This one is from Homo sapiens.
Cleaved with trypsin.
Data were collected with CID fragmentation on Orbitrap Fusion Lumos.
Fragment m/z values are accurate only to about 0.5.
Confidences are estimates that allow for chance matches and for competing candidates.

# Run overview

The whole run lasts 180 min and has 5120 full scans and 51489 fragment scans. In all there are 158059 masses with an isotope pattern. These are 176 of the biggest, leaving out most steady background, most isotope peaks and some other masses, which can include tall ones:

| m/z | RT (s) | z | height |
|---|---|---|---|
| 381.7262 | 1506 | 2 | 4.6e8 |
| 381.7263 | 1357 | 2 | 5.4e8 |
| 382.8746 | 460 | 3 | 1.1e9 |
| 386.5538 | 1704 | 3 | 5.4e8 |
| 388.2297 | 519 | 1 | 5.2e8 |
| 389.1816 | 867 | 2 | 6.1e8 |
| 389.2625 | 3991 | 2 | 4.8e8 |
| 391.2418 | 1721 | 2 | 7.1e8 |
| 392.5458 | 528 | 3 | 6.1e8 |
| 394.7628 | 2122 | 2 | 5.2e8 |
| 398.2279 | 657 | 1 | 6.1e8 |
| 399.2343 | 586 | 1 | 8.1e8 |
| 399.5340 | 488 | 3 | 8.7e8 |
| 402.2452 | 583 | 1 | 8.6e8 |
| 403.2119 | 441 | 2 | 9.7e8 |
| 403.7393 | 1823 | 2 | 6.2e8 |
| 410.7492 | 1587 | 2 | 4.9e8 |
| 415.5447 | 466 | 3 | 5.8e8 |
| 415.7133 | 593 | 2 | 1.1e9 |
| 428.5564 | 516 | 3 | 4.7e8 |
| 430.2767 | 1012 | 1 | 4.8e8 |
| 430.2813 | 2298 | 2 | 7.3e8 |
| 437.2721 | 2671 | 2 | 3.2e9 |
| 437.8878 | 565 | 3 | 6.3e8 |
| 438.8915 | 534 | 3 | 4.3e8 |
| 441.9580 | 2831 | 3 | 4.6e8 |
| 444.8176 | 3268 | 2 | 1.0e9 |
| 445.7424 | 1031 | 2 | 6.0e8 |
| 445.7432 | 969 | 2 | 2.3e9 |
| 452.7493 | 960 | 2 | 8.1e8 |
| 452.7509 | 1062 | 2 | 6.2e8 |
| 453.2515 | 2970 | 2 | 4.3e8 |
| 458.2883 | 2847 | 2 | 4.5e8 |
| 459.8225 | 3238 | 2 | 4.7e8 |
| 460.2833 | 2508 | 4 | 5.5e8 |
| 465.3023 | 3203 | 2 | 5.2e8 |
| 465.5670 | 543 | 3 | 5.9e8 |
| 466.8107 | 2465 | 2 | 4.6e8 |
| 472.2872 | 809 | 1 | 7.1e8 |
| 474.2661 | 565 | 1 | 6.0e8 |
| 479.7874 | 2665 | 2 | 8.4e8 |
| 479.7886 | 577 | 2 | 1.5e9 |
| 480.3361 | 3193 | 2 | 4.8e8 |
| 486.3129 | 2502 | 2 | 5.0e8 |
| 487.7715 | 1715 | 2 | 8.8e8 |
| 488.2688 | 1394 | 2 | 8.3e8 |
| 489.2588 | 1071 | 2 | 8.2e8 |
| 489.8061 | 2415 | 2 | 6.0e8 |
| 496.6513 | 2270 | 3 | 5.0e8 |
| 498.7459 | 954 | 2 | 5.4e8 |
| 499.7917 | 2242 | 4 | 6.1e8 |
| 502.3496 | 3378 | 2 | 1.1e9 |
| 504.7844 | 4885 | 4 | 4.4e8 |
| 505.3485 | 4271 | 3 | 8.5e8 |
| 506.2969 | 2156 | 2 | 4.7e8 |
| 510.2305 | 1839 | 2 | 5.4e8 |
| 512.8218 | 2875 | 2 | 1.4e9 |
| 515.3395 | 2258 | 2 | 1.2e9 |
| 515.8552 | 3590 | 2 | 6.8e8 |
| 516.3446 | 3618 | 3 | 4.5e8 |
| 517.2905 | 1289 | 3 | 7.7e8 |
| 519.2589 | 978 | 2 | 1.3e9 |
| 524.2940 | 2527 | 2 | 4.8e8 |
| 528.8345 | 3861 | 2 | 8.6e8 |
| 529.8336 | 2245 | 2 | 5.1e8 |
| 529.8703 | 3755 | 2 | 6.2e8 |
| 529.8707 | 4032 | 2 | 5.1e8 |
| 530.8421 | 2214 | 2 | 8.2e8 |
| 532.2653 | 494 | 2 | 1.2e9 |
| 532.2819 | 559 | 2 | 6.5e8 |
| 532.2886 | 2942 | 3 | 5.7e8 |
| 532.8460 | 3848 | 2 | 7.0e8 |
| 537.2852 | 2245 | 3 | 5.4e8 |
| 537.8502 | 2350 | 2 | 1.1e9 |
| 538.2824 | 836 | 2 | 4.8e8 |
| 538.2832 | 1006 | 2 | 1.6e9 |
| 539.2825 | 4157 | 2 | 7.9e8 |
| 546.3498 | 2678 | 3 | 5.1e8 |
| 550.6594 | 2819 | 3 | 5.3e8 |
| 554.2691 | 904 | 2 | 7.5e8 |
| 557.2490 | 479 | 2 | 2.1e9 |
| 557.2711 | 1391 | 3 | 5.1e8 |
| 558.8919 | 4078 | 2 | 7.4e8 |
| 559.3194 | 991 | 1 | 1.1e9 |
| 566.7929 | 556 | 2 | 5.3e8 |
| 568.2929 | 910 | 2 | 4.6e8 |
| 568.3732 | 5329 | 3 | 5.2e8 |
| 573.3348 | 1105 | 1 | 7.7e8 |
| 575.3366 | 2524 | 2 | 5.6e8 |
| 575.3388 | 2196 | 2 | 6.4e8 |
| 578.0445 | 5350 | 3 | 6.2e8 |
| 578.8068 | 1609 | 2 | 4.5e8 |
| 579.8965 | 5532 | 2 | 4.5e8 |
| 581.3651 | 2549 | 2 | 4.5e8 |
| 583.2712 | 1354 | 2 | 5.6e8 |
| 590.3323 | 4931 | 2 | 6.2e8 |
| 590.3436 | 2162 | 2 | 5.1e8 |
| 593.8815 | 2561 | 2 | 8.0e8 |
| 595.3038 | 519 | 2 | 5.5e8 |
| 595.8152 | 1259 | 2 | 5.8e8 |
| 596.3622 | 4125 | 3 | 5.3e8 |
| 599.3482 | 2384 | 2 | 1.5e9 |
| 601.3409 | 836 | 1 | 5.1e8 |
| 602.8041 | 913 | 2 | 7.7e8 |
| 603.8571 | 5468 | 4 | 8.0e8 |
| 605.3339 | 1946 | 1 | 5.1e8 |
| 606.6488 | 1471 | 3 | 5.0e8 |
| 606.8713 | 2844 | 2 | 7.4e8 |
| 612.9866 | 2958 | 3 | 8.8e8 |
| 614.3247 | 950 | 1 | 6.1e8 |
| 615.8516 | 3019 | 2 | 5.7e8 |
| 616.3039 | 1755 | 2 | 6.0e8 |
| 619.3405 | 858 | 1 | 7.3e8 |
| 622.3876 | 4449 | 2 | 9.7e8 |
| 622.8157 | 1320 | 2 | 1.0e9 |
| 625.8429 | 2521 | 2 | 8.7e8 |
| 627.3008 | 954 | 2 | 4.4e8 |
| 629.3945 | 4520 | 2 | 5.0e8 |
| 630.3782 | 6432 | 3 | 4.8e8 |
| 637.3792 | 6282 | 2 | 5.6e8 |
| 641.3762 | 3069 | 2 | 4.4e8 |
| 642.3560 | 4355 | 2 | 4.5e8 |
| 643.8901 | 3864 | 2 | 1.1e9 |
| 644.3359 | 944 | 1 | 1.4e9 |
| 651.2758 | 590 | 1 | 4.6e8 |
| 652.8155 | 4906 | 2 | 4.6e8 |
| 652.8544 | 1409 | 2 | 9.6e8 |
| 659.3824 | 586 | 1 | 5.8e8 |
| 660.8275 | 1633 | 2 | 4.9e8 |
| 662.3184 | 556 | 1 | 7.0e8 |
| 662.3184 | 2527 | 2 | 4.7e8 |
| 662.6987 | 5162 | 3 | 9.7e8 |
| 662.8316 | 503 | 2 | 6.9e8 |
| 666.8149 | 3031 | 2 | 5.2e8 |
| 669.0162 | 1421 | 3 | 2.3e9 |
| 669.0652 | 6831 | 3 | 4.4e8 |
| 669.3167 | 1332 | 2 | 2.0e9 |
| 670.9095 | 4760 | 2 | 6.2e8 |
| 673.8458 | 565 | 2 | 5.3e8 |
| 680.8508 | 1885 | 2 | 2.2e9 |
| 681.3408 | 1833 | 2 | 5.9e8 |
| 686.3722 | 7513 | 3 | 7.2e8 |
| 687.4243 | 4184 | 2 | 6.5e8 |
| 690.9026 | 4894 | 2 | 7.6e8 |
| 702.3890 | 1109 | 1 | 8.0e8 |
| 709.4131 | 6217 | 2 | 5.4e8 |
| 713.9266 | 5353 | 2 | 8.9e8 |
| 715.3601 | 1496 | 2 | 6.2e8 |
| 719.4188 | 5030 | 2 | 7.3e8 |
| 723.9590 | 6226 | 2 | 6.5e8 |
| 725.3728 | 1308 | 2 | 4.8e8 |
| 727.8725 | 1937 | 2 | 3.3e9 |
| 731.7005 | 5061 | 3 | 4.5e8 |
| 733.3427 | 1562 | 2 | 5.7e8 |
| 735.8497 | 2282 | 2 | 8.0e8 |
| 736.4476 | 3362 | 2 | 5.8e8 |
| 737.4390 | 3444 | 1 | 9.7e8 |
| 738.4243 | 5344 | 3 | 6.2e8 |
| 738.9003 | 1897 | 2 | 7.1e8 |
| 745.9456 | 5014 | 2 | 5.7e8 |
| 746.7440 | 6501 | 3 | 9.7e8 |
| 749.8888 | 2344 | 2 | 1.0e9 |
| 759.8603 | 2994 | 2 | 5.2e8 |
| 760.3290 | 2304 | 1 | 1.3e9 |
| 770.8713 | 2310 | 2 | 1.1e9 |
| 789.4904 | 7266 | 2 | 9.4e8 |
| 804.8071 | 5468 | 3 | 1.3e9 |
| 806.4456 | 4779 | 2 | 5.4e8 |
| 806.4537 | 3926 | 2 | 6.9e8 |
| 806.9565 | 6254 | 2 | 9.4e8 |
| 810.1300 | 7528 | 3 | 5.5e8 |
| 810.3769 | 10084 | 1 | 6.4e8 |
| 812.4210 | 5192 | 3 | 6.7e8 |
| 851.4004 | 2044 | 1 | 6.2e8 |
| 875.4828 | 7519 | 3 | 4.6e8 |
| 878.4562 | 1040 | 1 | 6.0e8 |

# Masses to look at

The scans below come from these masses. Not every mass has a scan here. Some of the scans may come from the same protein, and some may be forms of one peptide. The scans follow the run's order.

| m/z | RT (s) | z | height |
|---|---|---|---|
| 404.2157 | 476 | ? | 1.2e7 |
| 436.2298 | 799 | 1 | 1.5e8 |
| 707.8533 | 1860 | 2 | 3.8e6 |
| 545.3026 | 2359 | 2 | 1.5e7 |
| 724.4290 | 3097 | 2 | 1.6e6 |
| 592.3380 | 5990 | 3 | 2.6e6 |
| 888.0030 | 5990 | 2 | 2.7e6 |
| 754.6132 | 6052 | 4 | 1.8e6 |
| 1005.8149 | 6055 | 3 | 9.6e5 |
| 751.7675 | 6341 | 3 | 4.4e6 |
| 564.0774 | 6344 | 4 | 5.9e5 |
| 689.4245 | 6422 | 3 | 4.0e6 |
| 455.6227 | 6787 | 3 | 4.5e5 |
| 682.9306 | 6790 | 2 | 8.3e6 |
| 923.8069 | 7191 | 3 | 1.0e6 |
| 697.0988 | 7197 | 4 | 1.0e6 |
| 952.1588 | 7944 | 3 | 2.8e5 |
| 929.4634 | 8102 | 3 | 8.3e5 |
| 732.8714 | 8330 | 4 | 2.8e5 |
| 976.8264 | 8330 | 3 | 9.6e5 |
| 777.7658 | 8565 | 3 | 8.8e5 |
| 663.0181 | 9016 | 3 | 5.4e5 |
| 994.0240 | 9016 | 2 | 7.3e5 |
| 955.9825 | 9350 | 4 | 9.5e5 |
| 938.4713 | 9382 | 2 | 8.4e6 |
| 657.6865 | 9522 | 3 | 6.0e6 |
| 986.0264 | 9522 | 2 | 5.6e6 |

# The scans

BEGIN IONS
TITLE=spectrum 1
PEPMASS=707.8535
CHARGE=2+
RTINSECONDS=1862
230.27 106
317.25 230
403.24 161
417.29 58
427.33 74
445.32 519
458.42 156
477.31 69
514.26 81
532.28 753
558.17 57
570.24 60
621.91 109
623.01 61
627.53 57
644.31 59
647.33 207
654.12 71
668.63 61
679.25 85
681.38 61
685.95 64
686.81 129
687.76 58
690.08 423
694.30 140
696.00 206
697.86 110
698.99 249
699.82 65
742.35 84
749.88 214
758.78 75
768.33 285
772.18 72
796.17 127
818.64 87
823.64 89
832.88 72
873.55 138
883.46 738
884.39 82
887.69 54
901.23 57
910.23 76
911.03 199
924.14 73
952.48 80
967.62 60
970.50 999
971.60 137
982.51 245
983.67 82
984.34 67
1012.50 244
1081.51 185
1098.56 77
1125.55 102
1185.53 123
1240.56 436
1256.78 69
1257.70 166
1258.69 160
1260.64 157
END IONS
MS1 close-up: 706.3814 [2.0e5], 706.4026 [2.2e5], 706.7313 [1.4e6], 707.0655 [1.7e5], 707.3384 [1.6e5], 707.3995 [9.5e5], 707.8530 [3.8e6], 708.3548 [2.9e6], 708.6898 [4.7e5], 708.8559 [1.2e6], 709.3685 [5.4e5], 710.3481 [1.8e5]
Proposed sequence: (+229.16)-SQPPEDELDR
Chance of being right: 99%
From: Thyroid receptor-interacting protein 6 (TRIP6, Q15654)
Identified fragments: b1 = 317.25, y3 = 403.24, a2 = 417.29, b2-H2O = 427.33, b2 = 445.32, a3 or y4-H2O = 514.26, y4 = 532.28, y5 = 647.33, parent-H2O^2 = 698.99, b5 = 768.33, y7 = 873.55, b6 = 883.46, b6 13C = 884.39, y8-H2O = 952.48, y8 = 970.50, y8 13C = 971.60, b7 = 1012.50, y9-NH3 = 1081.51, y9 = 1098.56, b8 = 1125.55, b9 = 1240.56

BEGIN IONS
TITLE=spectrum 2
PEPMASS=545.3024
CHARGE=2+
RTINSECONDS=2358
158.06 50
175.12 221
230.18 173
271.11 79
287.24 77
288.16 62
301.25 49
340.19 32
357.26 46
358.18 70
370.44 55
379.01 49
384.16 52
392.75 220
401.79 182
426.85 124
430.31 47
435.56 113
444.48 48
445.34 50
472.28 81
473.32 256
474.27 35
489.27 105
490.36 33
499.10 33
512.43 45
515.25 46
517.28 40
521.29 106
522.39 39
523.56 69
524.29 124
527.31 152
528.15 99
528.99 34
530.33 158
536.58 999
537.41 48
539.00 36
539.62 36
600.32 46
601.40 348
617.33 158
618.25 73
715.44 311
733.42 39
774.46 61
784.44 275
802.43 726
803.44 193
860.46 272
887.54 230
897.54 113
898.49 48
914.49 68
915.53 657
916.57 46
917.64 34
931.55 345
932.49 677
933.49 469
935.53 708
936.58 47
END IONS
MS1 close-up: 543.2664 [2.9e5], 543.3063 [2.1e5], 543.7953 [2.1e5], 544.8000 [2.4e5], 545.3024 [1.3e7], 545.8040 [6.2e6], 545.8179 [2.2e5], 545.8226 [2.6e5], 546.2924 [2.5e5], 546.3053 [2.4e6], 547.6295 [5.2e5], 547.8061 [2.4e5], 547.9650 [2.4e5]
Proposed sequence: (+229.16)-GWQNSIR
Chance of being right: 99%
From: Forkhead box protein K1 (FOXK1, P85037) (or a close relative)
Identified fragments: y1-NH3 = 158.06, y1 = 175.12, y2-NH3 = 271.11, b1 = 287.24, y3-H2O = 357.26, a2 = 445.34, y4-NH3 = 472.28, b2 = 473.32, b2 13C = 474.27, y4 = 489.27, y4 13C = 490.36, parent-H2O^2 = 536.58, y5-NH3 = 600.32, b3 = 601.40, y5 = 617.33, y5 13C = 618.25, b4 = 715.44, a5 = 774.46, b5-H2O = 784.44, b5 = 802.43, y6 = 803.44, a6 = 887.54, b6-H2O = 897.54, b6 = 915.53, b6 13C = 916.57

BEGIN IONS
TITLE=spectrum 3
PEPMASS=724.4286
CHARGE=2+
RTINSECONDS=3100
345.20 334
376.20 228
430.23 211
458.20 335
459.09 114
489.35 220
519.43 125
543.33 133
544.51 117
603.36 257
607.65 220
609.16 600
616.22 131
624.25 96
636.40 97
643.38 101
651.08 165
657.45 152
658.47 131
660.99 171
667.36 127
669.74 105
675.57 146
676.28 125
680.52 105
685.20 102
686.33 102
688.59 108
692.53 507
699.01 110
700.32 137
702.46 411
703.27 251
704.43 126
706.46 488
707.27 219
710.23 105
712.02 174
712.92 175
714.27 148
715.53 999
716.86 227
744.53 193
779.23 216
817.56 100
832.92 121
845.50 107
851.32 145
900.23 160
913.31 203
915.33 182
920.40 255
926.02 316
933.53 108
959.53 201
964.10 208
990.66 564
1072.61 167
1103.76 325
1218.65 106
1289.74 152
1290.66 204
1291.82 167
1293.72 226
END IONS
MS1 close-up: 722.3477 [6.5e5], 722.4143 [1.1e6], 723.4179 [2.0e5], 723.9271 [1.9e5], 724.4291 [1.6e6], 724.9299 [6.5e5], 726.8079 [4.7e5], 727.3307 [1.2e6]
Proposed sequence: (+229.16)-DIGTQTNLK(+229.16)
Chance of being right: 99%
From: Centrosome-associated protein ALMS1 (ALMS1, Q8TCU4)
Identified fragments: b1 = 345.20, y1 = 376.20, a2 = 430.23, b2 = 458.20, b2 13C = 459.09, y2 = 489.35, y3 = 603.36, b4 = 616.22, parent-H2O^2 = 715.53, b5 = 744.53, b6 = 845.50, y6 = 933.53, b7 = 959.53, y7 = 990.66, b8 = 1072.61, y8 = 1103.76

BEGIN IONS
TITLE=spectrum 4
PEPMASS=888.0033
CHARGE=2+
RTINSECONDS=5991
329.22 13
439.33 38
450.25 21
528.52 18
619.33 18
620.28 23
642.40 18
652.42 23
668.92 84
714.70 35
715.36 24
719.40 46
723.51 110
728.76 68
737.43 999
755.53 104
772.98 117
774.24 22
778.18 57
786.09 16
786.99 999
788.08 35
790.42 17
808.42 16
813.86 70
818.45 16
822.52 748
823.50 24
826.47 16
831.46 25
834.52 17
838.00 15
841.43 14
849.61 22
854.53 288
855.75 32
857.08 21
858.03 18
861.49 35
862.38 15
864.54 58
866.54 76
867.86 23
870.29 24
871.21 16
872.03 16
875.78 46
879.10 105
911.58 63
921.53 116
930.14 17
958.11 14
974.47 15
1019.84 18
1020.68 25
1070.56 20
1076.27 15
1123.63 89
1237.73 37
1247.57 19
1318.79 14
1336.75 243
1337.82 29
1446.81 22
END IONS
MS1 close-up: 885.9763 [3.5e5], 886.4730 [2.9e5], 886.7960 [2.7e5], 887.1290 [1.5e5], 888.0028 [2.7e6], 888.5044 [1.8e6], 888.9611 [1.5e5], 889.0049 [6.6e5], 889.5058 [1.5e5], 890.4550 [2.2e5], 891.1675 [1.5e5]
Proposed sequence: (+229.16)-VAQNLVGPDNVHVAL
Chance of being right: 99%
From: Structural maintenance of chromosomes protein 2 (SMC2, O95347)
Identified fragments: y4 = 439.33, y6 = 652.42, b5-H2O or b12^2 = 737.43, b5 = 755.53, b13^2 = 786.99, b14^2 = 822.52, b6 = 854.53, y8 = 864.54, parent-H2O^2 = 879.10, b7 = 911.58, y9 = 921.53, y10 = 1020.68, b9 = 1123.63, b10 = 1237.73, b11-H2O = 1318.79, b11 = 1336.75, b11 13C = 1337.82, y14 = 1446.81

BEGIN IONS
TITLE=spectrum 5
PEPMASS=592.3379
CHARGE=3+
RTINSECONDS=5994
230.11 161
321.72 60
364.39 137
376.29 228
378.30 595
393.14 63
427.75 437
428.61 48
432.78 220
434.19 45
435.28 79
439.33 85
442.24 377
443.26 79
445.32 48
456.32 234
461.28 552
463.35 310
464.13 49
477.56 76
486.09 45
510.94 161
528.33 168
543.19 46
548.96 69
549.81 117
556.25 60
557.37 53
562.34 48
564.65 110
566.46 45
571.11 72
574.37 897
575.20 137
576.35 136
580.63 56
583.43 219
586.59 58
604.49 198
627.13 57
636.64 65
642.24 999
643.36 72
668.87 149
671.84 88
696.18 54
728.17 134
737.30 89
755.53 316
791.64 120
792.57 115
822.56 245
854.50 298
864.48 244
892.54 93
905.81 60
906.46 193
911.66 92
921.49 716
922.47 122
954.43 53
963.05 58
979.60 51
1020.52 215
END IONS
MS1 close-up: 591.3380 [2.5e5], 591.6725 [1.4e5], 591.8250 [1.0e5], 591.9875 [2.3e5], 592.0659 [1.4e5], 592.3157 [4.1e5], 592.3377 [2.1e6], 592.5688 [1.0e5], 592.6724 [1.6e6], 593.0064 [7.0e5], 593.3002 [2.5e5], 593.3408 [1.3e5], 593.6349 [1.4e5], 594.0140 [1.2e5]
The same neutral mass as scan 4, at another charge and at about the same time. Recurring here: that scan's b5, b6, b7, b14^2, y4, y8, y9 and y10.
Proposed sequence: (+229.16)-VAQNLVGPDNVHVAL
Chance of being right: 99%
From: Structural maintenance of chromosomes protein 2 (SMC2, O95347)
Identified fragments: b5^2 = 378.30, b6^2 = 427.75, y8^2 = 432.78, y4 = 439.33, b7^2 = 456.32, y9^2 = 461.28, y10^2 = 510.94, b3 = 528.33, b9^2 = 562.34, b4 = 642.24, b4 13C = 643.36, b11^2 = 668.87, b12^2 = 737.30, b5 = 755.53, b14^2 = 822.56, b6 = 854.50, y8 = 864.48, b7 = 911.66, y9 = 921.49, y9 13C = 922.47, y10 = 1020.52

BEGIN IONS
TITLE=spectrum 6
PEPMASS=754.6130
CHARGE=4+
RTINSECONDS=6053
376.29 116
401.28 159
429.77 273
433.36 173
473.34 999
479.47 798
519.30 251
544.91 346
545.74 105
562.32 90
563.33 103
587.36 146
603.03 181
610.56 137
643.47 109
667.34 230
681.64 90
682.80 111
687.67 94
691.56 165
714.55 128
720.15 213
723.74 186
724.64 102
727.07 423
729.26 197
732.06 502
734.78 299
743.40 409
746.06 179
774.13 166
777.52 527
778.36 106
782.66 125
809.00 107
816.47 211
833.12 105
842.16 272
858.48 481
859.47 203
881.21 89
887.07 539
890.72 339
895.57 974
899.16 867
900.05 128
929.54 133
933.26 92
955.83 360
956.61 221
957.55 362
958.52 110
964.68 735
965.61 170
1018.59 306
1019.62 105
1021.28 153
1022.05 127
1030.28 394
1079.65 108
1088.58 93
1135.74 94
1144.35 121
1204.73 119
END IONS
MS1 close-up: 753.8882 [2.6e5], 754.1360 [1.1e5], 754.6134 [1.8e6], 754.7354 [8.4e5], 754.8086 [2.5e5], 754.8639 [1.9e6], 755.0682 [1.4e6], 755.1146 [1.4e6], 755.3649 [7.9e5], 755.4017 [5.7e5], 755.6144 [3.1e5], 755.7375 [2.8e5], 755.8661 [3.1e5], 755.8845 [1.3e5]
Proposed sequence: (+229.16)-SAMPIEVMMNETAQQNM(+15.99)ENHPVIR
Chance of being right: 99%
From: Cleavage stimulation factor subunit 1 (CSTF1, Q05048)
Identified fragments: b3 = 519.30, y9^2 = 563.33, y16^3 = 643.47, y11^2 = 691.56, y12^2 = 727.07, b5 = 729.26, y13^2 = 777.52, b12^2 = 782.66, y14^2 = 842.16, b6 = 858.48, b6 13C = 859.47, y15^2 = 899.16, b7 = 957.55, b7 13C = 958.52, y16^2 = 964.68, y17^2 = 1030.28, y18^2 = 1079.65, b8 = 1088.58, y19^2 = 1144.35

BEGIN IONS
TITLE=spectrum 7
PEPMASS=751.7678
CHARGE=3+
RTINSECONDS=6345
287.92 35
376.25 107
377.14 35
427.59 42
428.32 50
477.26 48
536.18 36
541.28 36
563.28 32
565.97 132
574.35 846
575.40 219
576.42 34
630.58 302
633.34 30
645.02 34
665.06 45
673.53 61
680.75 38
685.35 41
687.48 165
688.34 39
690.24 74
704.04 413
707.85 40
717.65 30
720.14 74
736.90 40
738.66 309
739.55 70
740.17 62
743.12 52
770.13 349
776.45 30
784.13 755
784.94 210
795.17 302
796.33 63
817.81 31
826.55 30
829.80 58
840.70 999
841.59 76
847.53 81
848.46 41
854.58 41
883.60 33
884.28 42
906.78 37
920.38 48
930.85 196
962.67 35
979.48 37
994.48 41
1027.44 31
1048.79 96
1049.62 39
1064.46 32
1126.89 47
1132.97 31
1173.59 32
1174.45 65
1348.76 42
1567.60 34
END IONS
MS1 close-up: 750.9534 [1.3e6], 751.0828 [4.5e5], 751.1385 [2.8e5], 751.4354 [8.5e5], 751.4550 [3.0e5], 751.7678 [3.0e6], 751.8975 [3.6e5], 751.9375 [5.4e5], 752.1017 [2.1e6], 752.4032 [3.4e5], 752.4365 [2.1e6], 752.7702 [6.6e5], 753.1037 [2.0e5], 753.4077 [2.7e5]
Proposed sequence: (+229.16)-VK(+229.16)PAFEEFC(+57.02)LPTK(+229.16)
Chance of being right: 99%
From: Uridine-cytidine kinase 2 (UCK2, Q9BZX2) (or a close relative)
Identified fragments: y3^2 = 287.92, y1 = 376.25, y1 13C = 377.14, y2 = 477.26, b6^2 = 565.97, y3 = 574.35, y3 13C = 575.40, b7^2 = 630.58, y4 = 687.48, y4 13C = 688.34, b8^2 = 704.04, b9^2 = 784.13, b10^2 = 840.70, y5 = 847.53, y5 13C = 848.46, b4 = 854.58, b12-H2O^2 or b12-NH3^2 = 930.85, y6 = 994.48

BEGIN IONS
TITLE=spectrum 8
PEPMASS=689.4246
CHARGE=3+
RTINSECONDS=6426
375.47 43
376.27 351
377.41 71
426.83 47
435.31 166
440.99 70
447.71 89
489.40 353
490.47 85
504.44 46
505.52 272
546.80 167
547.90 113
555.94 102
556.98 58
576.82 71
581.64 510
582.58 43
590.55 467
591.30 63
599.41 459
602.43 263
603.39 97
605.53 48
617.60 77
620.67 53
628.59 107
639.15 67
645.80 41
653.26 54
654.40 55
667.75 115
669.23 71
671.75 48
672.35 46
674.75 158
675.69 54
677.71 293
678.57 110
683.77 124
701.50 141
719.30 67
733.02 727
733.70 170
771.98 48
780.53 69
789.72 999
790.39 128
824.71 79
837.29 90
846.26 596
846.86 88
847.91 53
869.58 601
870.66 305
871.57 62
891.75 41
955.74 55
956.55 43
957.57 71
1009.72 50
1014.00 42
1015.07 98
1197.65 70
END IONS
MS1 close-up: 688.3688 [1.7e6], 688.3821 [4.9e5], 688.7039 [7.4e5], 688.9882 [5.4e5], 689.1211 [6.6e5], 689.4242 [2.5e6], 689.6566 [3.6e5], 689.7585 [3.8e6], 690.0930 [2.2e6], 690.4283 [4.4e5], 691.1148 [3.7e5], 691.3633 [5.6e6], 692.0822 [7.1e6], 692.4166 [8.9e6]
Proposed sequence: (+229.16)-TIHSVLETSPAVLLK(+229.16)
Chance of being right: 99%
From: Polypeptide N-acetylgalactosaminyltransferase 4 (GALNT4, Q8N4A0)
Identified fragments: y1 = 376.27, y1 13C = 377.41, y6^2 = 435.31, y2 = 489.40, y2 13C = 490.47, b7^2 = 505.52, b8-H2O^2 = 546.80, b8^2 = 555.94, b9-H2O^2 = 590.55, b9^2 = 599.41, y3 = 602.43, y3 13C = 603.39, y4 = 701.50, b12^2 = 733.02, b13^2 = 789.72, b14-H2O^2 = 837.29, b14^2 = 846.26, y6 = 869.58, y6 13C = 870.66, b7 = 1009.72, b9 = 1197.65

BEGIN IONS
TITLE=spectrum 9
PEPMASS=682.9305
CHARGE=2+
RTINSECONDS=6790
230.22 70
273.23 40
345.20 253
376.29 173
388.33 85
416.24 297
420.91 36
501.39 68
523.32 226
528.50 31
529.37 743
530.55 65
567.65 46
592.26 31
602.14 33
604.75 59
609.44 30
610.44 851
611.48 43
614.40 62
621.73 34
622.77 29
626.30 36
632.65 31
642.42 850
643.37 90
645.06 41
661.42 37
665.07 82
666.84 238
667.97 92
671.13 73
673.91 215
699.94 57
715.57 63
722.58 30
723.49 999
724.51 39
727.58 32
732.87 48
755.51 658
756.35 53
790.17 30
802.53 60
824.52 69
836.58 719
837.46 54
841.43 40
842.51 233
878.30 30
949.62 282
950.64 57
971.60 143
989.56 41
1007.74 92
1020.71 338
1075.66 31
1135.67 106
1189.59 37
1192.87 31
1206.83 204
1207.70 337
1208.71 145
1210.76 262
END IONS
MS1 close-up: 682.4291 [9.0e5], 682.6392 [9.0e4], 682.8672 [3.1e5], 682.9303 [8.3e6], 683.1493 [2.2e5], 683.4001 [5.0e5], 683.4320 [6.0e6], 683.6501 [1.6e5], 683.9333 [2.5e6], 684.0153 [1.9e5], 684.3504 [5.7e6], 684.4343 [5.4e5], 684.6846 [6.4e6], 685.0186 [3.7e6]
Proposed sequence: (+229.16)-DALLLSFK(+229.16)
Chance of being right: 99%
From: Cleavage and polyadenylation specificity factor subunit 1 (CPSF1, Q10570)
Identified fragments: b1 = 345.20, y1 = 376.29, a2 = 388.33, b2 = 416.24, a3 = 501.39, y2 = 523.32, b3 = 529.37, b3 13C = 530.55, y3 = 610.44, y3 13C = 611.48, a4 = 614.40, b4 = 642.42, b4 13C = 643.37, parent-H2O^2 = 673.91, y4 = 723.49, y4 13C = 724.51, a5 = 727.58, b5 = 755.51, b5 13C = 756.35, b6-H2O = 824.52, y5 = 836.58, y5 13C = 837.46, b6 = 842.51, y6 = 949.62, y6 13C = 950.64, b7-H2O = 971.60, b7 = 989.56, y7 = 1020.71

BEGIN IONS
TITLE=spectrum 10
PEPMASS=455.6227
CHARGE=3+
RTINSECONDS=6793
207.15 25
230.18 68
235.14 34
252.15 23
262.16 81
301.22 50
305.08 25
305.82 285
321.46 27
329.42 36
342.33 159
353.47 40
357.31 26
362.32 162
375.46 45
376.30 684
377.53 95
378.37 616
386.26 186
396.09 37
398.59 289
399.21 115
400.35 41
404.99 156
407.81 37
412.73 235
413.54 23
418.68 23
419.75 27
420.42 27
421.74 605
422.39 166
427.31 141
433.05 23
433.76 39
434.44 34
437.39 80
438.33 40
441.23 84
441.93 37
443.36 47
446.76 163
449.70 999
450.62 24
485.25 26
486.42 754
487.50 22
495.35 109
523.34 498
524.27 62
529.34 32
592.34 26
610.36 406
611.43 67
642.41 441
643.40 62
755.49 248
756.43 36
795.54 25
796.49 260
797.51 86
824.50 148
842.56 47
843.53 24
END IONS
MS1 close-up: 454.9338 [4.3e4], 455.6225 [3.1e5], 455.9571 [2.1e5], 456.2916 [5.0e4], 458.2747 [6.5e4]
Same neutral mass as scan 9, at another charge and at about the same time. The peaks in common include that scan's b3, b4, b5, b6, y1, y2 and y3.
Proposed sequence: (+229.16)-DALLLSFK(+229.16)
Chance of being right: 99%
From: Cleavage and polyadenylation specificity factor subunit 1 (CPSF1, Q10570)
Identified fragments: y2^2 = 262.16, y3^2 = 305.82, y4^2 = 362.32, y1 = 376.30, b5^2 = 378.37, b6-H2O^2 = 412.73, b6^2 = 421.74, parent-H2O^3 = 449.70, b7-H2O^2 = 486.42, b7^2 = 495.35, y2 = 523.34, y2 13C = 524.27, b3 = 529.34, y3-H2O = 592.34, y3 = 610.36, y3 13C = 611.43, b4 = 642.41, b4 13C = 643.40, b5 = 755.49, b5 13C = 756.43, b6-H2O = 824.50, b6 = 842.56, b6 13C = 843.53

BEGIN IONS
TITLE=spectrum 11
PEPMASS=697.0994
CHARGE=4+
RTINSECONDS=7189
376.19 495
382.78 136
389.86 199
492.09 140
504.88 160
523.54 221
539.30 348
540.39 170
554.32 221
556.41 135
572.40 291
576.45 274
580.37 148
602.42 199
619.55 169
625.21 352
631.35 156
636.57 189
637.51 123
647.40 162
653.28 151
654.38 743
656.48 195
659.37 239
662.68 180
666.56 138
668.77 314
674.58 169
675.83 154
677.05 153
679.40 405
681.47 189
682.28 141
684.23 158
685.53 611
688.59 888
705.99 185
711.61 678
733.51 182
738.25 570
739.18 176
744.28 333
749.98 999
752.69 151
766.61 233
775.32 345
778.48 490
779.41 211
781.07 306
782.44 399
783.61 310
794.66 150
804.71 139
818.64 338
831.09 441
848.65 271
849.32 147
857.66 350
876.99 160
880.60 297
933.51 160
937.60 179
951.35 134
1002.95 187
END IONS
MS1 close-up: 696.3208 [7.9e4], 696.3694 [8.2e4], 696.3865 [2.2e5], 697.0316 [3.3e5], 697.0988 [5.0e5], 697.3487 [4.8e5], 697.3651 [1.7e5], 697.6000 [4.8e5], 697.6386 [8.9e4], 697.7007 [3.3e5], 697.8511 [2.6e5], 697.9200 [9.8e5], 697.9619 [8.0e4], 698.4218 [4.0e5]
Proposed sequence: (+229.16)-ALGTPNNEVWPEVESLQDYK(+229.16) + a calcium ion in place of two protons (+37.947 Da) (site open)
Chance of being right: 90%
From: Cyclin-dependent kinase 1 (CDK1, P06493)
Identified fragments: y1 = 376.19, y2 = 539.30, b4-H2O = 554.32, b4 = 572.40, y3 = 654.38, b10^2 = 656.48, y10^2 = 738.25, y4 = 782.44, y11^2 = 831.09, y12^2 = 880.60

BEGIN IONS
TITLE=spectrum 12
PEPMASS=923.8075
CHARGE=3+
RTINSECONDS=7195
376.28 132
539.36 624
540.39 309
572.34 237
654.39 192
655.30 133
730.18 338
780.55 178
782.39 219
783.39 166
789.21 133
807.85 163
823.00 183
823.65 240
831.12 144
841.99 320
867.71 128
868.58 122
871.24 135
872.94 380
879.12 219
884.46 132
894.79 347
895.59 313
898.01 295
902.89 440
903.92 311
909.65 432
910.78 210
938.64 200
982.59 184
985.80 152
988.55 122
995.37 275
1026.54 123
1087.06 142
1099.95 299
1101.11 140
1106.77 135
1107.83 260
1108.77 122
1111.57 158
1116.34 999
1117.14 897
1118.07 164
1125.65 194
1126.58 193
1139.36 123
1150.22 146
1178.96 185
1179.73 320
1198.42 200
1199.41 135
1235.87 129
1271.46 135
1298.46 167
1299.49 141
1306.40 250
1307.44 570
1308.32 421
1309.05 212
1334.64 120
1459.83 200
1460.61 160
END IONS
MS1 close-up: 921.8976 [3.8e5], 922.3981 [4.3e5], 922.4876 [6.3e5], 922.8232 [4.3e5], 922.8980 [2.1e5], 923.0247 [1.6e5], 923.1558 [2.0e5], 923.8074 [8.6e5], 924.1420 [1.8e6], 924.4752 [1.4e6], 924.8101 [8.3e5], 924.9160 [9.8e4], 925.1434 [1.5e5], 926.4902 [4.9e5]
Compared with scan 11, the neutral mass is about 15.97 Da lighter. The peaks in common include that scan's b4, y1, y2, y3 and y4. Moved by the same mass, divided by the ion's charge: that scan's y10^2 to 730.18, y11^2 to 823.00.
Proposed sequence: (+229.16)-ALGTPNNEVWPEVESLQDYK(+229.16) with a sodium ion in place of a proton (+21.982 Da) (unlocalised)
Chance of being right: 90%
From: Cyclin-dependent kinase 1 (CDK1, P06493)
Identified fragments: y1 = 376.28, y2 = 539.36, b4 = 572.34, y3 = 654.39, y10^2 = 730.18, b12^2 = 780.55, y4 = 782.39, y11^2 = 823.00, b14^2 = 894.79, y6 = 982.59, b8 = 1026.54, y16^2 = 1099.95, y7 = 1111.57, b18^2 = 1116.34, b9 = 1125.65, y17^2 = 1150.22, y18^2 = 1178.96

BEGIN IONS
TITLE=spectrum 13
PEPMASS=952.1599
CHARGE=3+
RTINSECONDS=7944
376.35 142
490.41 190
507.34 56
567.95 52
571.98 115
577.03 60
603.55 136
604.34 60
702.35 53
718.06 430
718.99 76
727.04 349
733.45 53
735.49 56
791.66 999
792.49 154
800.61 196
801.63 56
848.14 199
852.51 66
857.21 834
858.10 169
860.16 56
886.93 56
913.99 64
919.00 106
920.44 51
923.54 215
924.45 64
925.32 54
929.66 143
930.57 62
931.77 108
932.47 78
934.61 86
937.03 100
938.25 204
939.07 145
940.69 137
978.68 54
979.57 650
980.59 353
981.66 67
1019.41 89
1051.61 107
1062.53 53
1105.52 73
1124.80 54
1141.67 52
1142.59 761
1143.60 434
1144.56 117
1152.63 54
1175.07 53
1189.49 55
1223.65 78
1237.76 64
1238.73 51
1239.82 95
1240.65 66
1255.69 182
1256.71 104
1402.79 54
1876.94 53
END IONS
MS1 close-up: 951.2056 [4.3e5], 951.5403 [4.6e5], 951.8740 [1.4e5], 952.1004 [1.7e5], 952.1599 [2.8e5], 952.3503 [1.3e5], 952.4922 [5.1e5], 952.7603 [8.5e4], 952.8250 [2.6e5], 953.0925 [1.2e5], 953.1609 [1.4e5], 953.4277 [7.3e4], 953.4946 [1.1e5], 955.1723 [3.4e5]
Proposed sequence: (+229.16)-FISGSMAGATAQTFIYPM(+15.99)EVMK(+229.16)
Chance of being right: 95%
From: Mitochondrial adenyl nucleotide antiporter SLC25A24 (SLC25A24, Q6NUK1)
Identified fragments: y1 = 376.35, b2 = 490.41, y2 = 507.34, y7^2 = 571.98, b11-H2O^2 = 603.55, b13-H2O^2 = 718.06, b13^2 = 727.04, y4 = 735.49, b14-H2O^2 = 791.66, b14^2 = 800.61, b15-H2O^2 = 848.14, b6 = 852.51, b15^2 = 857.21, b7 = 923.54, b7 13C = 924.45, b16-H2O^2 or y14-NH3^2 = 929.66, y14^2 = 938.25, y6 = 979.57, b9 = 1051.61, y7 = 1142.59, y7 13C = 1143.60, b10 = 1152.63, b11 = 1223.65, y8-H2O = 1237.76, y21^2 = 1239.82, y8 = 1255.69, y8 13C = 1256.71, y9 = 1402.79

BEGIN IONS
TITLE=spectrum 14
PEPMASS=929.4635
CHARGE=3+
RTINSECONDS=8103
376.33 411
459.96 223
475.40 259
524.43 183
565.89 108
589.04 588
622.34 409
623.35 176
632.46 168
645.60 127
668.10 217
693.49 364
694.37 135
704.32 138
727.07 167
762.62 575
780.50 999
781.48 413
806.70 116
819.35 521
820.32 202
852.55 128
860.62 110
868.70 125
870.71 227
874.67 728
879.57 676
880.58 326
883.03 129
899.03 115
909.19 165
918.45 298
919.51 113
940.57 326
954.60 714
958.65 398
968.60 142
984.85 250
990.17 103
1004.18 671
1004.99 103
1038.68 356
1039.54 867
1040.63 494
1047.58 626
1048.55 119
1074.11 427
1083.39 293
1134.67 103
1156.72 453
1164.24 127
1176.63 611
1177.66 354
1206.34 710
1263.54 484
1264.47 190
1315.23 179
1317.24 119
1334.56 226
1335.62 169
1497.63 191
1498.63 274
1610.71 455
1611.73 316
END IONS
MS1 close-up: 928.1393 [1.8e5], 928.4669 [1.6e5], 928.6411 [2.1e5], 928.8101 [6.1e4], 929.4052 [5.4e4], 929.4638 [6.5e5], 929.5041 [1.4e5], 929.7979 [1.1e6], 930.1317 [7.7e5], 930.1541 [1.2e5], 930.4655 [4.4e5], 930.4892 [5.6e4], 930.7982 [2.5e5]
Proposed sequence: (+229.16)-DDMLDVETDAYIHC(+57.02)VSAFVK(+229.16)
Chance of being right: 99%
From: Exocyst complex component 7 (EXOC7, Q9UPT5)
Identified fragments: y1 = 376.33, b6^2 = 459.96, y2 = 475.40, b7^2 = 524.43, y8^2 = 589.04, y3 = 622.34, y3 13C = 623.35, b9^2 = 632.46, y9^2 = 645.60, b10^2 = 668.10, y4 = 693.49, y4 13C = 694.37, b4 = 704.32, y10^2 = 727.07, y11^2 = 762.62, y5 = 780.50, y5 13C = 781.48, b5 = 819.35, b5 13C = 820.32, y13^2 = 870.71, b13^2 = 874.67, y6 = 879.57, y6 13C = 880.58, b6 = 918.45, b6 13C = 919.51, b14^2 = 954.60, y15^2 = 984.85, b15^2 = 1004.18, b16-H2O^2 = 1038.68, y7 = 1039.54, y7 13C = 1040.63, b16^2 or b7 = 1047.58, b17-H2O^2 = 1074.11, b17^2 = 1083.39, b18^2 = 1156.72, y18^2 = 1164.24, y8 = 1176.63, y8 13C = 1177.66, b19^2 = 1206.34, b9 = 1263.54, b9 13C = 1264.47, b10 = 1334.56, b10 13C = 1335.62, b11 = 1497.63, b12 = 1610.71, b12 13C = 1611.73

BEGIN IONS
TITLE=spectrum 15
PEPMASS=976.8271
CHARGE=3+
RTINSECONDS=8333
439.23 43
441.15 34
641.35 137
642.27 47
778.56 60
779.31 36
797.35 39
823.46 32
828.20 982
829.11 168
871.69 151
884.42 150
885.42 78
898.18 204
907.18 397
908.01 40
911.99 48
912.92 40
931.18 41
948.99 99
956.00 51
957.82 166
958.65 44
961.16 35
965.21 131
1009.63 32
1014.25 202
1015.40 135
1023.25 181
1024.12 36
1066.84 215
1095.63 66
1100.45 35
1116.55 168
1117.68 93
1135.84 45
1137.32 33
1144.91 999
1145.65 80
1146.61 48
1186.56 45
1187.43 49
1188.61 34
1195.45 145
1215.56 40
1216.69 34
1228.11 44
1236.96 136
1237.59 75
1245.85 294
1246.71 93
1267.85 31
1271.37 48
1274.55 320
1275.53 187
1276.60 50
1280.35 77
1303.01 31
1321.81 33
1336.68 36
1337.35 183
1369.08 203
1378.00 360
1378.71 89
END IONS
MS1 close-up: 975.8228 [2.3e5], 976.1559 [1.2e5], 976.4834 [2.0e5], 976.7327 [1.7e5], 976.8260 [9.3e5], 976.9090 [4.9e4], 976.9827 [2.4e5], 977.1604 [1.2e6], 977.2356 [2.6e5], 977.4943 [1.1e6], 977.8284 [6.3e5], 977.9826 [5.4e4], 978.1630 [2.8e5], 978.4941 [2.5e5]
Proposed sequence: (+229.16)-LTTPTYGDLNHLVSATMSGVTTC(+47.98)LR
Chance of being right: 85%
From: Tubulin beta chain (TUBB, P07437) (or a close relative)
Identified fragments: y3 = 439.23, y5 = 641.35, b12^2 = 778.56, y7 = 797.35, b13^2 = 828.20, b14^2 = 871.69, y8 = 884.42, y8 13C = 885.42, b15-H2O^2 = 898.18, b15^2 = 907.18, b16-NH3^2 or b16-H2O^2 = 948.99, b16^2 = 957.82, b17-H2O^2 = 1014.25, b17^2 = 1023.25, b18^2 = 1066.84, y10 = 1116.55, y10 13C = 1117.68, b20^2 = 1144.91, y11 = 1187.43, y11 13C = 1188.61, b21^2 = 1195.45, b22^2 = 1245.85, y12 = 1274.55, y12 13C = 1275.53, b24^2 = 1378.00

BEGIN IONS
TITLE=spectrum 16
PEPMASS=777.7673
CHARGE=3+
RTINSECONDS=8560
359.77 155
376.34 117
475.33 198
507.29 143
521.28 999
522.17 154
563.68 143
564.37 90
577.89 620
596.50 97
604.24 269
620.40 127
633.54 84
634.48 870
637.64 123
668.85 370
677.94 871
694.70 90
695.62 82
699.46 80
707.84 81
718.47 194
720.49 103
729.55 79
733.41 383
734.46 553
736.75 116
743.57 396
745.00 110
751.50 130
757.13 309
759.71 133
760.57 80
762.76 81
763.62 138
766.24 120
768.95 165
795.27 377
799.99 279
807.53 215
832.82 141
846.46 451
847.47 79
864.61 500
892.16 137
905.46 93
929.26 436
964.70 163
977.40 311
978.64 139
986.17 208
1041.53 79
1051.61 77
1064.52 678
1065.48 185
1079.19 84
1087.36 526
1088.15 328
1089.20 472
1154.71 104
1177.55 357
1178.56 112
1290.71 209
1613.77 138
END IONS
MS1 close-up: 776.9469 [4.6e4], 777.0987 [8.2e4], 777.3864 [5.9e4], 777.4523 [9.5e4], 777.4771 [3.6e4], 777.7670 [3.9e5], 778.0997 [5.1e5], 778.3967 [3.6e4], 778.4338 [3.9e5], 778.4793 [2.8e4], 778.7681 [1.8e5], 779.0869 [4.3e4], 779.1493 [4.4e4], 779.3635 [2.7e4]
Proposed sequence: (+229.16)-MK(+229.16)PPEILSMIEEAAGTR
Chance of being right: 99%
From: Structural maintenance of chromosomes protein 2 (SMC2, O95347)
Identified fragments: b2^2 = 359.77, y5 = 475.33, b5^2 = 521.28, b6^2 = 577.89, y6 = 604.24, b7^2 = 634.48, b8^2 = 677.94, b2 = 718.47, y7 = 733.41, b9-H2O^2 = 734.46, b9^2 = 743.57, b10^2 = 799.99, y15^2 = 807.53, y8 = 846.46, y8 13C = 847.47, b11^2 = 864.61, b12^2 = 929.26, b13^2 = 964.70, y9 = 977.40, y16^2 = 986.17, b5 = 1041.53, y10 = 1064.52, y10 13C = 1065.48, b16^2 = 1079.19, b6 = 1154.71, y11 = 1177.55, y11 13C = 1178.56, y12 = 1290.71, y15 = 1613.77

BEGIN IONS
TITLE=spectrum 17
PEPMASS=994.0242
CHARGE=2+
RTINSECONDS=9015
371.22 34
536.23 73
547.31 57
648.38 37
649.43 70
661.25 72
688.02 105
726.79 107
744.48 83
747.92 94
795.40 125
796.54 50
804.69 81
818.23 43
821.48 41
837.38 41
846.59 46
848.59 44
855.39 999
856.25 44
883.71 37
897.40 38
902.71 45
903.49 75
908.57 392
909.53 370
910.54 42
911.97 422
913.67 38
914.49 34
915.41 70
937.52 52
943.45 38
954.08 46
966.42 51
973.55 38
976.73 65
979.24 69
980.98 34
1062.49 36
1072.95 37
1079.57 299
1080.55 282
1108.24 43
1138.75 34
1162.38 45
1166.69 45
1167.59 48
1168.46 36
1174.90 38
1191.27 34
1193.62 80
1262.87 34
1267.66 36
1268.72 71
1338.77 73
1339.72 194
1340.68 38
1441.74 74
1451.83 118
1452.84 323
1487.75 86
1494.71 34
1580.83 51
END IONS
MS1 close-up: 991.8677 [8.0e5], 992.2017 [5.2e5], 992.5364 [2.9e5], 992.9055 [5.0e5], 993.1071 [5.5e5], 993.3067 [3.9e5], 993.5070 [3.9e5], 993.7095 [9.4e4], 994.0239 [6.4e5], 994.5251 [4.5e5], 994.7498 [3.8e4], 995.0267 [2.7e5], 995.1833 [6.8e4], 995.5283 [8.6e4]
Proposed sequence: (+229.16)-M(+15.99)AVTFIGNSTAIQELF
Chance of being right: 99%
From: Tubulin beta chain (TUBB, P07437)
Identified fragments: y4 = 536.23, b3 = 547.31, b4 = 648.38, y5 = 649.43, b5 = 795.40, b5 13C = 796.54, y7 = 821.48, b6 or y8 = 908.57, a7 = 937.52, y10 or b8 = 1079.57, a9 = 1138.75, b9 = 1166.69, b10 = 1267.66, b11 = 1338.77, y12 = 1339.72, y12 13C = 1340.68, b12 = 1451.83

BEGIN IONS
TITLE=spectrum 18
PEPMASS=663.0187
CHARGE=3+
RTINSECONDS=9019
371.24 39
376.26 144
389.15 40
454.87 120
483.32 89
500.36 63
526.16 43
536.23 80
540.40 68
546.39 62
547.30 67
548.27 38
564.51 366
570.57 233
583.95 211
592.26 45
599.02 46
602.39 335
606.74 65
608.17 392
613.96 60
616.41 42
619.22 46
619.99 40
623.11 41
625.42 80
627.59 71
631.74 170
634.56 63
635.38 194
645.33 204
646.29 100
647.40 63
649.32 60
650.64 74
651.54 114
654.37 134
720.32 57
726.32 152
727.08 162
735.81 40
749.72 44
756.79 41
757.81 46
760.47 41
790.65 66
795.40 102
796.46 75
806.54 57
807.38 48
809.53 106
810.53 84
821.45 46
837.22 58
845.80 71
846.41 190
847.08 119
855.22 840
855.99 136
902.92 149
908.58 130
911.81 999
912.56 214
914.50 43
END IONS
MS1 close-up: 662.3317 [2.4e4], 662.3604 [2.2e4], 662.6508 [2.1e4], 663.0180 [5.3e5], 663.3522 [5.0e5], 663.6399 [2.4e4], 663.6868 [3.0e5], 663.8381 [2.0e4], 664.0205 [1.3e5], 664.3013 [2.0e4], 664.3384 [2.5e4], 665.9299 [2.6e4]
Same neutral mass as scan 17, in a different charge state and at about the same time. The peaks in common include that scan's b3, b5, y4, y5 and y7.
Proposed sequence: (+229.16)-M(+15.99)AVTFIGNSTAIQELF
Chance of being right: 90%
From: Tubulin beta chain (TUBB, P07437)
Identified fragments: y4 = 536.23, b3 = 547.30, b9^2 = 583.95, y5 = 649.32, y6 = 720.32, b12^2 = 726.32, b5 = 795.40, y7 = 821.45, b14^2 = 855.22, b6 or y8 = 908.58, b15^2 = 911.81

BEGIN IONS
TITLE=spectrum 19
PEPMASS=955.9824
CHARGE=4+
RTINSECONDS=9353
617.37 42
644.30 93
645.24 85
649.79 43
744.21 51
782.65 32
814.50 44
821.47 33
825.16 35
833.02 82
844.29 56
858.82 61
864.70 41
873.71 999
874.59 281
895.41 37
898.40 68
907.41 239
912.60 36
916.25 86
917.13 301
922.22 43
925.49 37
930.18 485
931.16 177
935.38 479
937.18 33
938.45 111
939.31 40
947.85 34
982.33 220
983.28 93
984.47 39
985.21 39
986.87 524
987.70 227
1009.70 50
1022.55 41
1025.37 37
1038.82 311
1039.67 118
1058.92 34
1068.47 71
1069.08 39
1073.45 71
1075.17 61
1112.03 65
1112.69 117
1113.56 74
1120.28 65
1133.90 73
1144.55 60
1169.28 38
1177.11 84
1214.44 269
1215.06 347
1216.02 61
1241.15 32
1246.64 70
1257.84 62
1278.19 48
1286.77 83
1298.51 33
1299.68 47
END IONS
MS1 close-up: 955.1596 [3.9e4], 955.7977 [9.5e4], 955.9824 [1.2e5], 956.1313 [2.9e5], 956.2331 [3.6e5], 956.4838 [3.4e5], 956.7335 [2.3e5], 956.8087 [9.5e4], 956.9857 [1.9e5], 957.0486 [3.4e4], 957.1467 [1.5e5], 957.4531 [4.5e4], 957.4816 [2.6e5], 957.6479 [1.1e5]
Proposed sequence: (+229.16)-EGDIPEIEWWDSYIIPNGFDLTEENPK(+229.16)R
Chance of being right: 90%
From: U4/U6 small nuclear ribonucleoprotein Prp3 (PRPF3, O43395)
Identified fragments: b4 = 644.30, y13^2 = 873.71, y14^2 = 930.18, b14^2 = 982.33, y15^2 = 986.87, b15^2 = 1038.82, b8 = 1112.69, b8 13C = 1113.56, y18^2 = 1169.28, b9 = 1298.51

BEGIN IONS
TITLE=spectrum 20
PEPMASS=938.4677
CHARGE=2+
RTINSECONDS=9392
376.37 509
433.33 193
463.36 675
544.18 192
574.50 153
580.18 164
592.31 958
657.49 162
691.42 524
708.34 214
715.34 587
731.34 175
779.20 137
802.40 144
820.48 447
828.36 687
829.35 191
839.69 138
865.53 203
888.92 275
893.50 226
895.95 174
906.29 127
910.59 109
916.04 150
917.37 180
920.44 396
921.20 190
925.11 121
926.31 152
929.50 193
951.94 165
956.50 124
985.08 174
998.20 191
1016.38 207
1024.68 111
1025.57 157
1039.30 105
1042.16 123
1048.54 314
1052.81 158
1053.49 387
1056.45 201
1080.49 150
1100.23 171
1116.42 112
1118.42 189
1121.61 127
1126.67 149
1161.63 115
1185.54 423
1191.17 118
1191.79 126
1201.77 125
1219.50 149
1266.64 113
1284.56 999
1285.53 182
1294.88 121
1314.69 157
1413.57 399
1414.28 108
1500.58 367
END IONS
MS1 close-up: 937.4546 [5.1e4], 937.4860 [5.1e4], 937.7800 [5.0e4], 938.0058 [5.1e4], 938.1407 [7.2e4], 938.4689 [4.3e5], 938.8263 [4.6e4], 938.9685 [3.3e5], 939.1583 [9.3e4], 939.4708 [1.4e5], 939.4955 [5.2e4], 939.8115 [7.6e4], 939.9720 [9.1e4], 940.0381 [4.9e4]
Proposed sequence: (+42.01)-AEDLDELLDEVESK(+229.16)
Chance of being right: 99%
From: Cilia- and flagella-associated protein 418 (CFAP418, Q96NL8)
Identified fragments: y1 = 376.37, y2 = 463.36, y3 = 592.31, y4 = 691.42, b6 = 715.34, y5 = 820.48, b7 = 828.36, b7 13C = 829.35, parent-H2O^2 = 929.50, y7 = 1048.54, b9 = 1056.45, y8 = 1161.63, b10 = 1185.54, b11-H2O = 1266.64, b11 = 1284.56, b11 13C = 1285.53, b12 = 1413.57, b13 = 1500.58

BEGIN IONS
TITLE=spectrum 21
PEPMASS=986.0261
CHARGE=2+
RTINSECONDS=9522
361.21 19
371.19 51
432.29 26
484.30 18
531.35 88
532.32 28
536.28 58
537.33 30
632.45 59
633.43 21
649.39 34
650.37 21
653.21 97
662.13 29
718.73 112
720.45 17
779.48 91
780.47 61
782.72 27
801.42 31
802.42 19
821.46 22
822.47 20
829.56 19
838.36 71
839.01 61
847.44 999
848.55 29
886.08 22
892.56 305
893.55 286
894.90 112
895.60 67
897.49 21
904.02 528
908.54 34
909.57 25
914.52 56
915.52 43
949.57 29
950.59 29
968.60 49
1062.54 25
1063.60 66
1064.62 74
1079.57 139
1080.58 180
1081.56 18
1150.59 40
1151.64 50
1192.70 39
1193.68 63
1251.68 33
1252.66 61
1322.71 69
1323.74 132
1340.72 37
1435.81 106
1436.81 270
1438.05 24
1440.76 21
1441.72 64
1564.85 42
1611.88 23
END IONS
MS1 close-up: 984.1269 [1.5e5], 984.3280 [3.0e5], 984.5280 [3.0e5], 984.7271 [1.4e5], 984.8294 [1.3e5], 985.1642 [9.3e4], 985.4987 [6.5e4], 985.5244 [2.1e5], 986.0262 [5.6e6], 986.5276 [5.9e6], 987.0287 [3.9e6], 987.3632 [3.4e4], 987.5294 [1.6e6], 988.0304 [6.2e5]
Compared with scan 17, this peptide measures about 16.00 Da lighter. The peaks in common include scan 17's y4, y5 and y7. Moved by the same mass: that scan's b3 to 531.35, b5 to 779.48, b9 to 1150.59, b10 to 1251.68, b12 to 1435.81.
Proposed sequence: (+229.16)-MAVTFIGNSTAIQELF
Chance of being right: 99%
From: Tubulin beta chain (TUBB, P07437)
Identified fragments: b1 = 361.21, b2 = 432.29, b3 = 531.35, b3 13C = 532.32, y4 = 536.28, y5 = 649.39, y6 = 720.45, b5 = 779.48, y7 = 821.46, b6 = 892.56, y8 = 908.54, y8 13C = 909.57, b7 = 949.57, y10-NH3 = 1062.54, b8 = 1063.60, y10 = 1079.57, b9 = 1150.59, y11 = 1192.70, b10 = 1251.68, b12 = 1435.81, y13 = 1440.76

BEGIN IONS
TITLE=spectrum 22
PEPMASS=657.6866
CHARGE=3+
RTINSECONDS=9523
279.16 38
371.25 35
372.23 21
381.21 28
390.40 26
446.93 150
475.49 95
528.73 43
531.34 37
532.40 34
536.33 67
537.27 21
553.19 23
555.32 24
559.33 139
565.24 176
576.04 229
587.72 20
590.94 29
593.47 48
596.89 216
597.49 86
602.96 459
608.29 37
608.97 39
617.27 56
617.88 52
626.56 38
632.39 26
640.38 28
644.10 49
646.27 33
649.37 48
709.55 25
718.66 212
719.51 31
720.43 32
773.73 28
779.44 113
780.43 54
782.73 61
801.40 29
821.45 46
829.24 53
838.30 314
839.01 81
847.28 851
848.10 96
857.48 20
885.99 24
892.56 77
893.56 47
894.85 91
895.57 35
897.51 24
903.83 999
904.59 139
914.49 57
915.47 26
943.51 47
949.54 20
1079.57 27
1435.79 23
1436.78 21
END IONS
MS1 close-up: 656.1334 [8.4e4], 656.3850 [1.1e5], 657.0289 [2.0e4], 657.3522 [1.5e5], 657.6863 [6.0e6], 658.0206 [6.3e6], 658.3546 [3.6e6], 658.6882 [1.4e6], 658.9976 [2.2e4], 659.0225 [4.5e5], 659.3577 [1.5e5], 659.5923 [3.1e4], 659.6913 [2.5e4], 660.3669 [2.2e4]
The same neutral mass as scan 21, in a different charge state and at about the same time. The peaks in common include scan 21's b6, b7, b12, y4, y5, y6, y7 and y10.
Proposed sequence: (+229.16)-MAVTFIGNSTAIQELF
Chance of being right: 90%
From: Tubulin beta chain (TUBB, P07437)
Identified fragments: y2 = 279.16, b6^2 = 446.93, b7^2 = 475.49, b3 = 531.34, y4 = 536.33, y4 13C = 537.27, b9^2 = 576.04, b10^2 = 626.56, y5 = 649.37, b12^2 = 718.66, y6 = 720.43, b5 = 779.44, b5 13C = 780.43, y7 = 821.45, b14-H2O^2 = 838.30, b14^2 = 847.28, b6 = 892.56, b6 13C = 893.56, b15-H2O^2 = 894.85, b15^2 = 903.83, b7 = 949.54, y10 = 1079.57, b12 = 1435.79, b12 13C = 1436.78

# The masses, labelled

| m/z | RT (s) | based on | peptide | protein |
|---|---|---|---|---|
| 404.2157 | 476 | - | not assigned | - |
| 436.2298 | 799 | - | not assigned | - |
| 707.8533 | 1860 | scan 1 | (+229.16)-SQPPEDELDR | TRIP6 |
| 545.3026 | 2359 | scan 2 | (+229.16)-GWQNSIR | FOXK1 (or a close relative) |
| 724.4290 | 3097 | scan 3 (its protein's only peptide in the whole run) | (+229.16)-DIGTQTNLK(+229.16) | ALMS1 (rests on one peptide) |
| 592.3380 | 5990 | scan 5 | (+229.16)-VAQNLVGPDNVHVAL | SMC2 |
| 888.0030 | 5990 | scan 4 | (+229.16)-VAQNLVGPDNVHVAL | SMC2 |
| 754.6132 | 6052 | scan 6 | (+229.16)-SAMPIEVMMNETAQQNM(+15.99)ENHPVIR | CSTF1 |
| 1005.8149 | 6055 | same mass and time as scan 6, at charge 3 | (+229.16)-SAMPIEVMMNETAQQNM(+15.99)ENHPVIR | CSTF1 |
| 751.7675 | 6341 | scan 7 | (+229.16)-VK(+229.16)PAFEEFC(+57.02)LPTK(+229.16) | UCK2 (or a close relative) |
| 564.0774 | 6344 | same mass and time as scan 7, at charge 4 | (+229.16)-VK(+229.16)PAFEEFC(+57.02)LPTK(+229.16) | UCK2 (or a close relative) |
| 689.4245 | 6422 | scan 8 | (+229.16)-TIHSVLETSPAVLLK(+229.16) | GALNT4 |
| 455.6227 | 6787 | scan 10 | (+229.16)-DALLLSFK(+229.16) | CPSF1 |
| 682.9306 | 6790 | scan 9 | (+229.16)-DALLLSFK(+229.16) | CPSF1 |
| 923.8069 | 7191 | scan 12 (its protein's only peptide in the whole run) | (+229.16)-ALGTPNNEVWPEVESLQDYK(+229.16) plus a sodium ion in place of a proton (+21.982 Da), site not determined | CDK1 (rests on one peptide) |
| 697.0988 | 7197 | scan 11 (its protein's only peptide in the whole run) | (+229.16)-ALGTPNNEVWPEVESLQDYK(+229.16) + a calcium ion in place of two protons (+37.947 Da) (site open) | CDK1 (rests on one peptide) |
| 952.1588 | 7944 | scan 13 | (+229.16)-FISGSMAGATAQTFIYPM(+15.99)EVMK(+229.16) | SLC25A24 |
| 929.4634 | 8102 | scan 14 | (+229.16)-DDMLDVETDAYIHC(+57.02)VSAFVK(+229.16) | EXOC7 |
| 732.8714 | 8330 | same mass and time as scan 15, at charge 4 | (+229.16)-LTTPTYGDLNHLVSATMSGVTTC(+47.98)LR | TUBB (or a close relative) |
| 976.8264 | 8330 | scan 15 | (+229.16)-LTTPTYGDLNHLVSATMSGVTTC(+47.98)LR | TUBB (or a close relative) |
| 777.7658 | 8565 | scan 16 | (+229.16)-MK(+229.16)PPEILSMIEEAAGTR | SMC2 |
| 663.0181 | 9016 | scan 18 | (+229.16)-M(+15.99)AVTFIGNSTAIQELF | TUBB |
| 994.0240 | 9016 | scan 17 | (+229.16)-M(+15.99)AVTFIGNSTAIQELF | TUBB |
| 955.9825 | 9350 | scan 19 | (+229.16)-EGDIPEIEWWDSYIIPNGFDLTEENPK(+229.16)R | PRPF3 |
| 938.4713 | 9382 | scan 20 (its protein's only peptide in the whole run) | (+42.01)-AEDLDELLDEVESK(+229.16) | CFAP418 (rests on one peptide) |
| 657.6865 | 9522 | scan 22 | (+229.16)-MAVTFIGNSTAIQELF | TUBB |
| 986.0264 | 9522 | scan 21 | (+229.16)-MAVTFIGNSTAIQELF | TUBB |

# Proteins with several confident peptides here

- Scans 4, 5 and 16: 2 peptides of Structural maintenance of chromosomes protein 2 (SMC2, O95347). These scans cover residues 156-172 and 593-607 of its 1197 residues.
- Scans 15, 17, 18, 21 and 22: 2 peptides of Tubulin beta chain (TUBB, P07437). These scans cover residues 217-241 and 363-378 of its 444 residues. 1 of the peptides could also come from a close relative.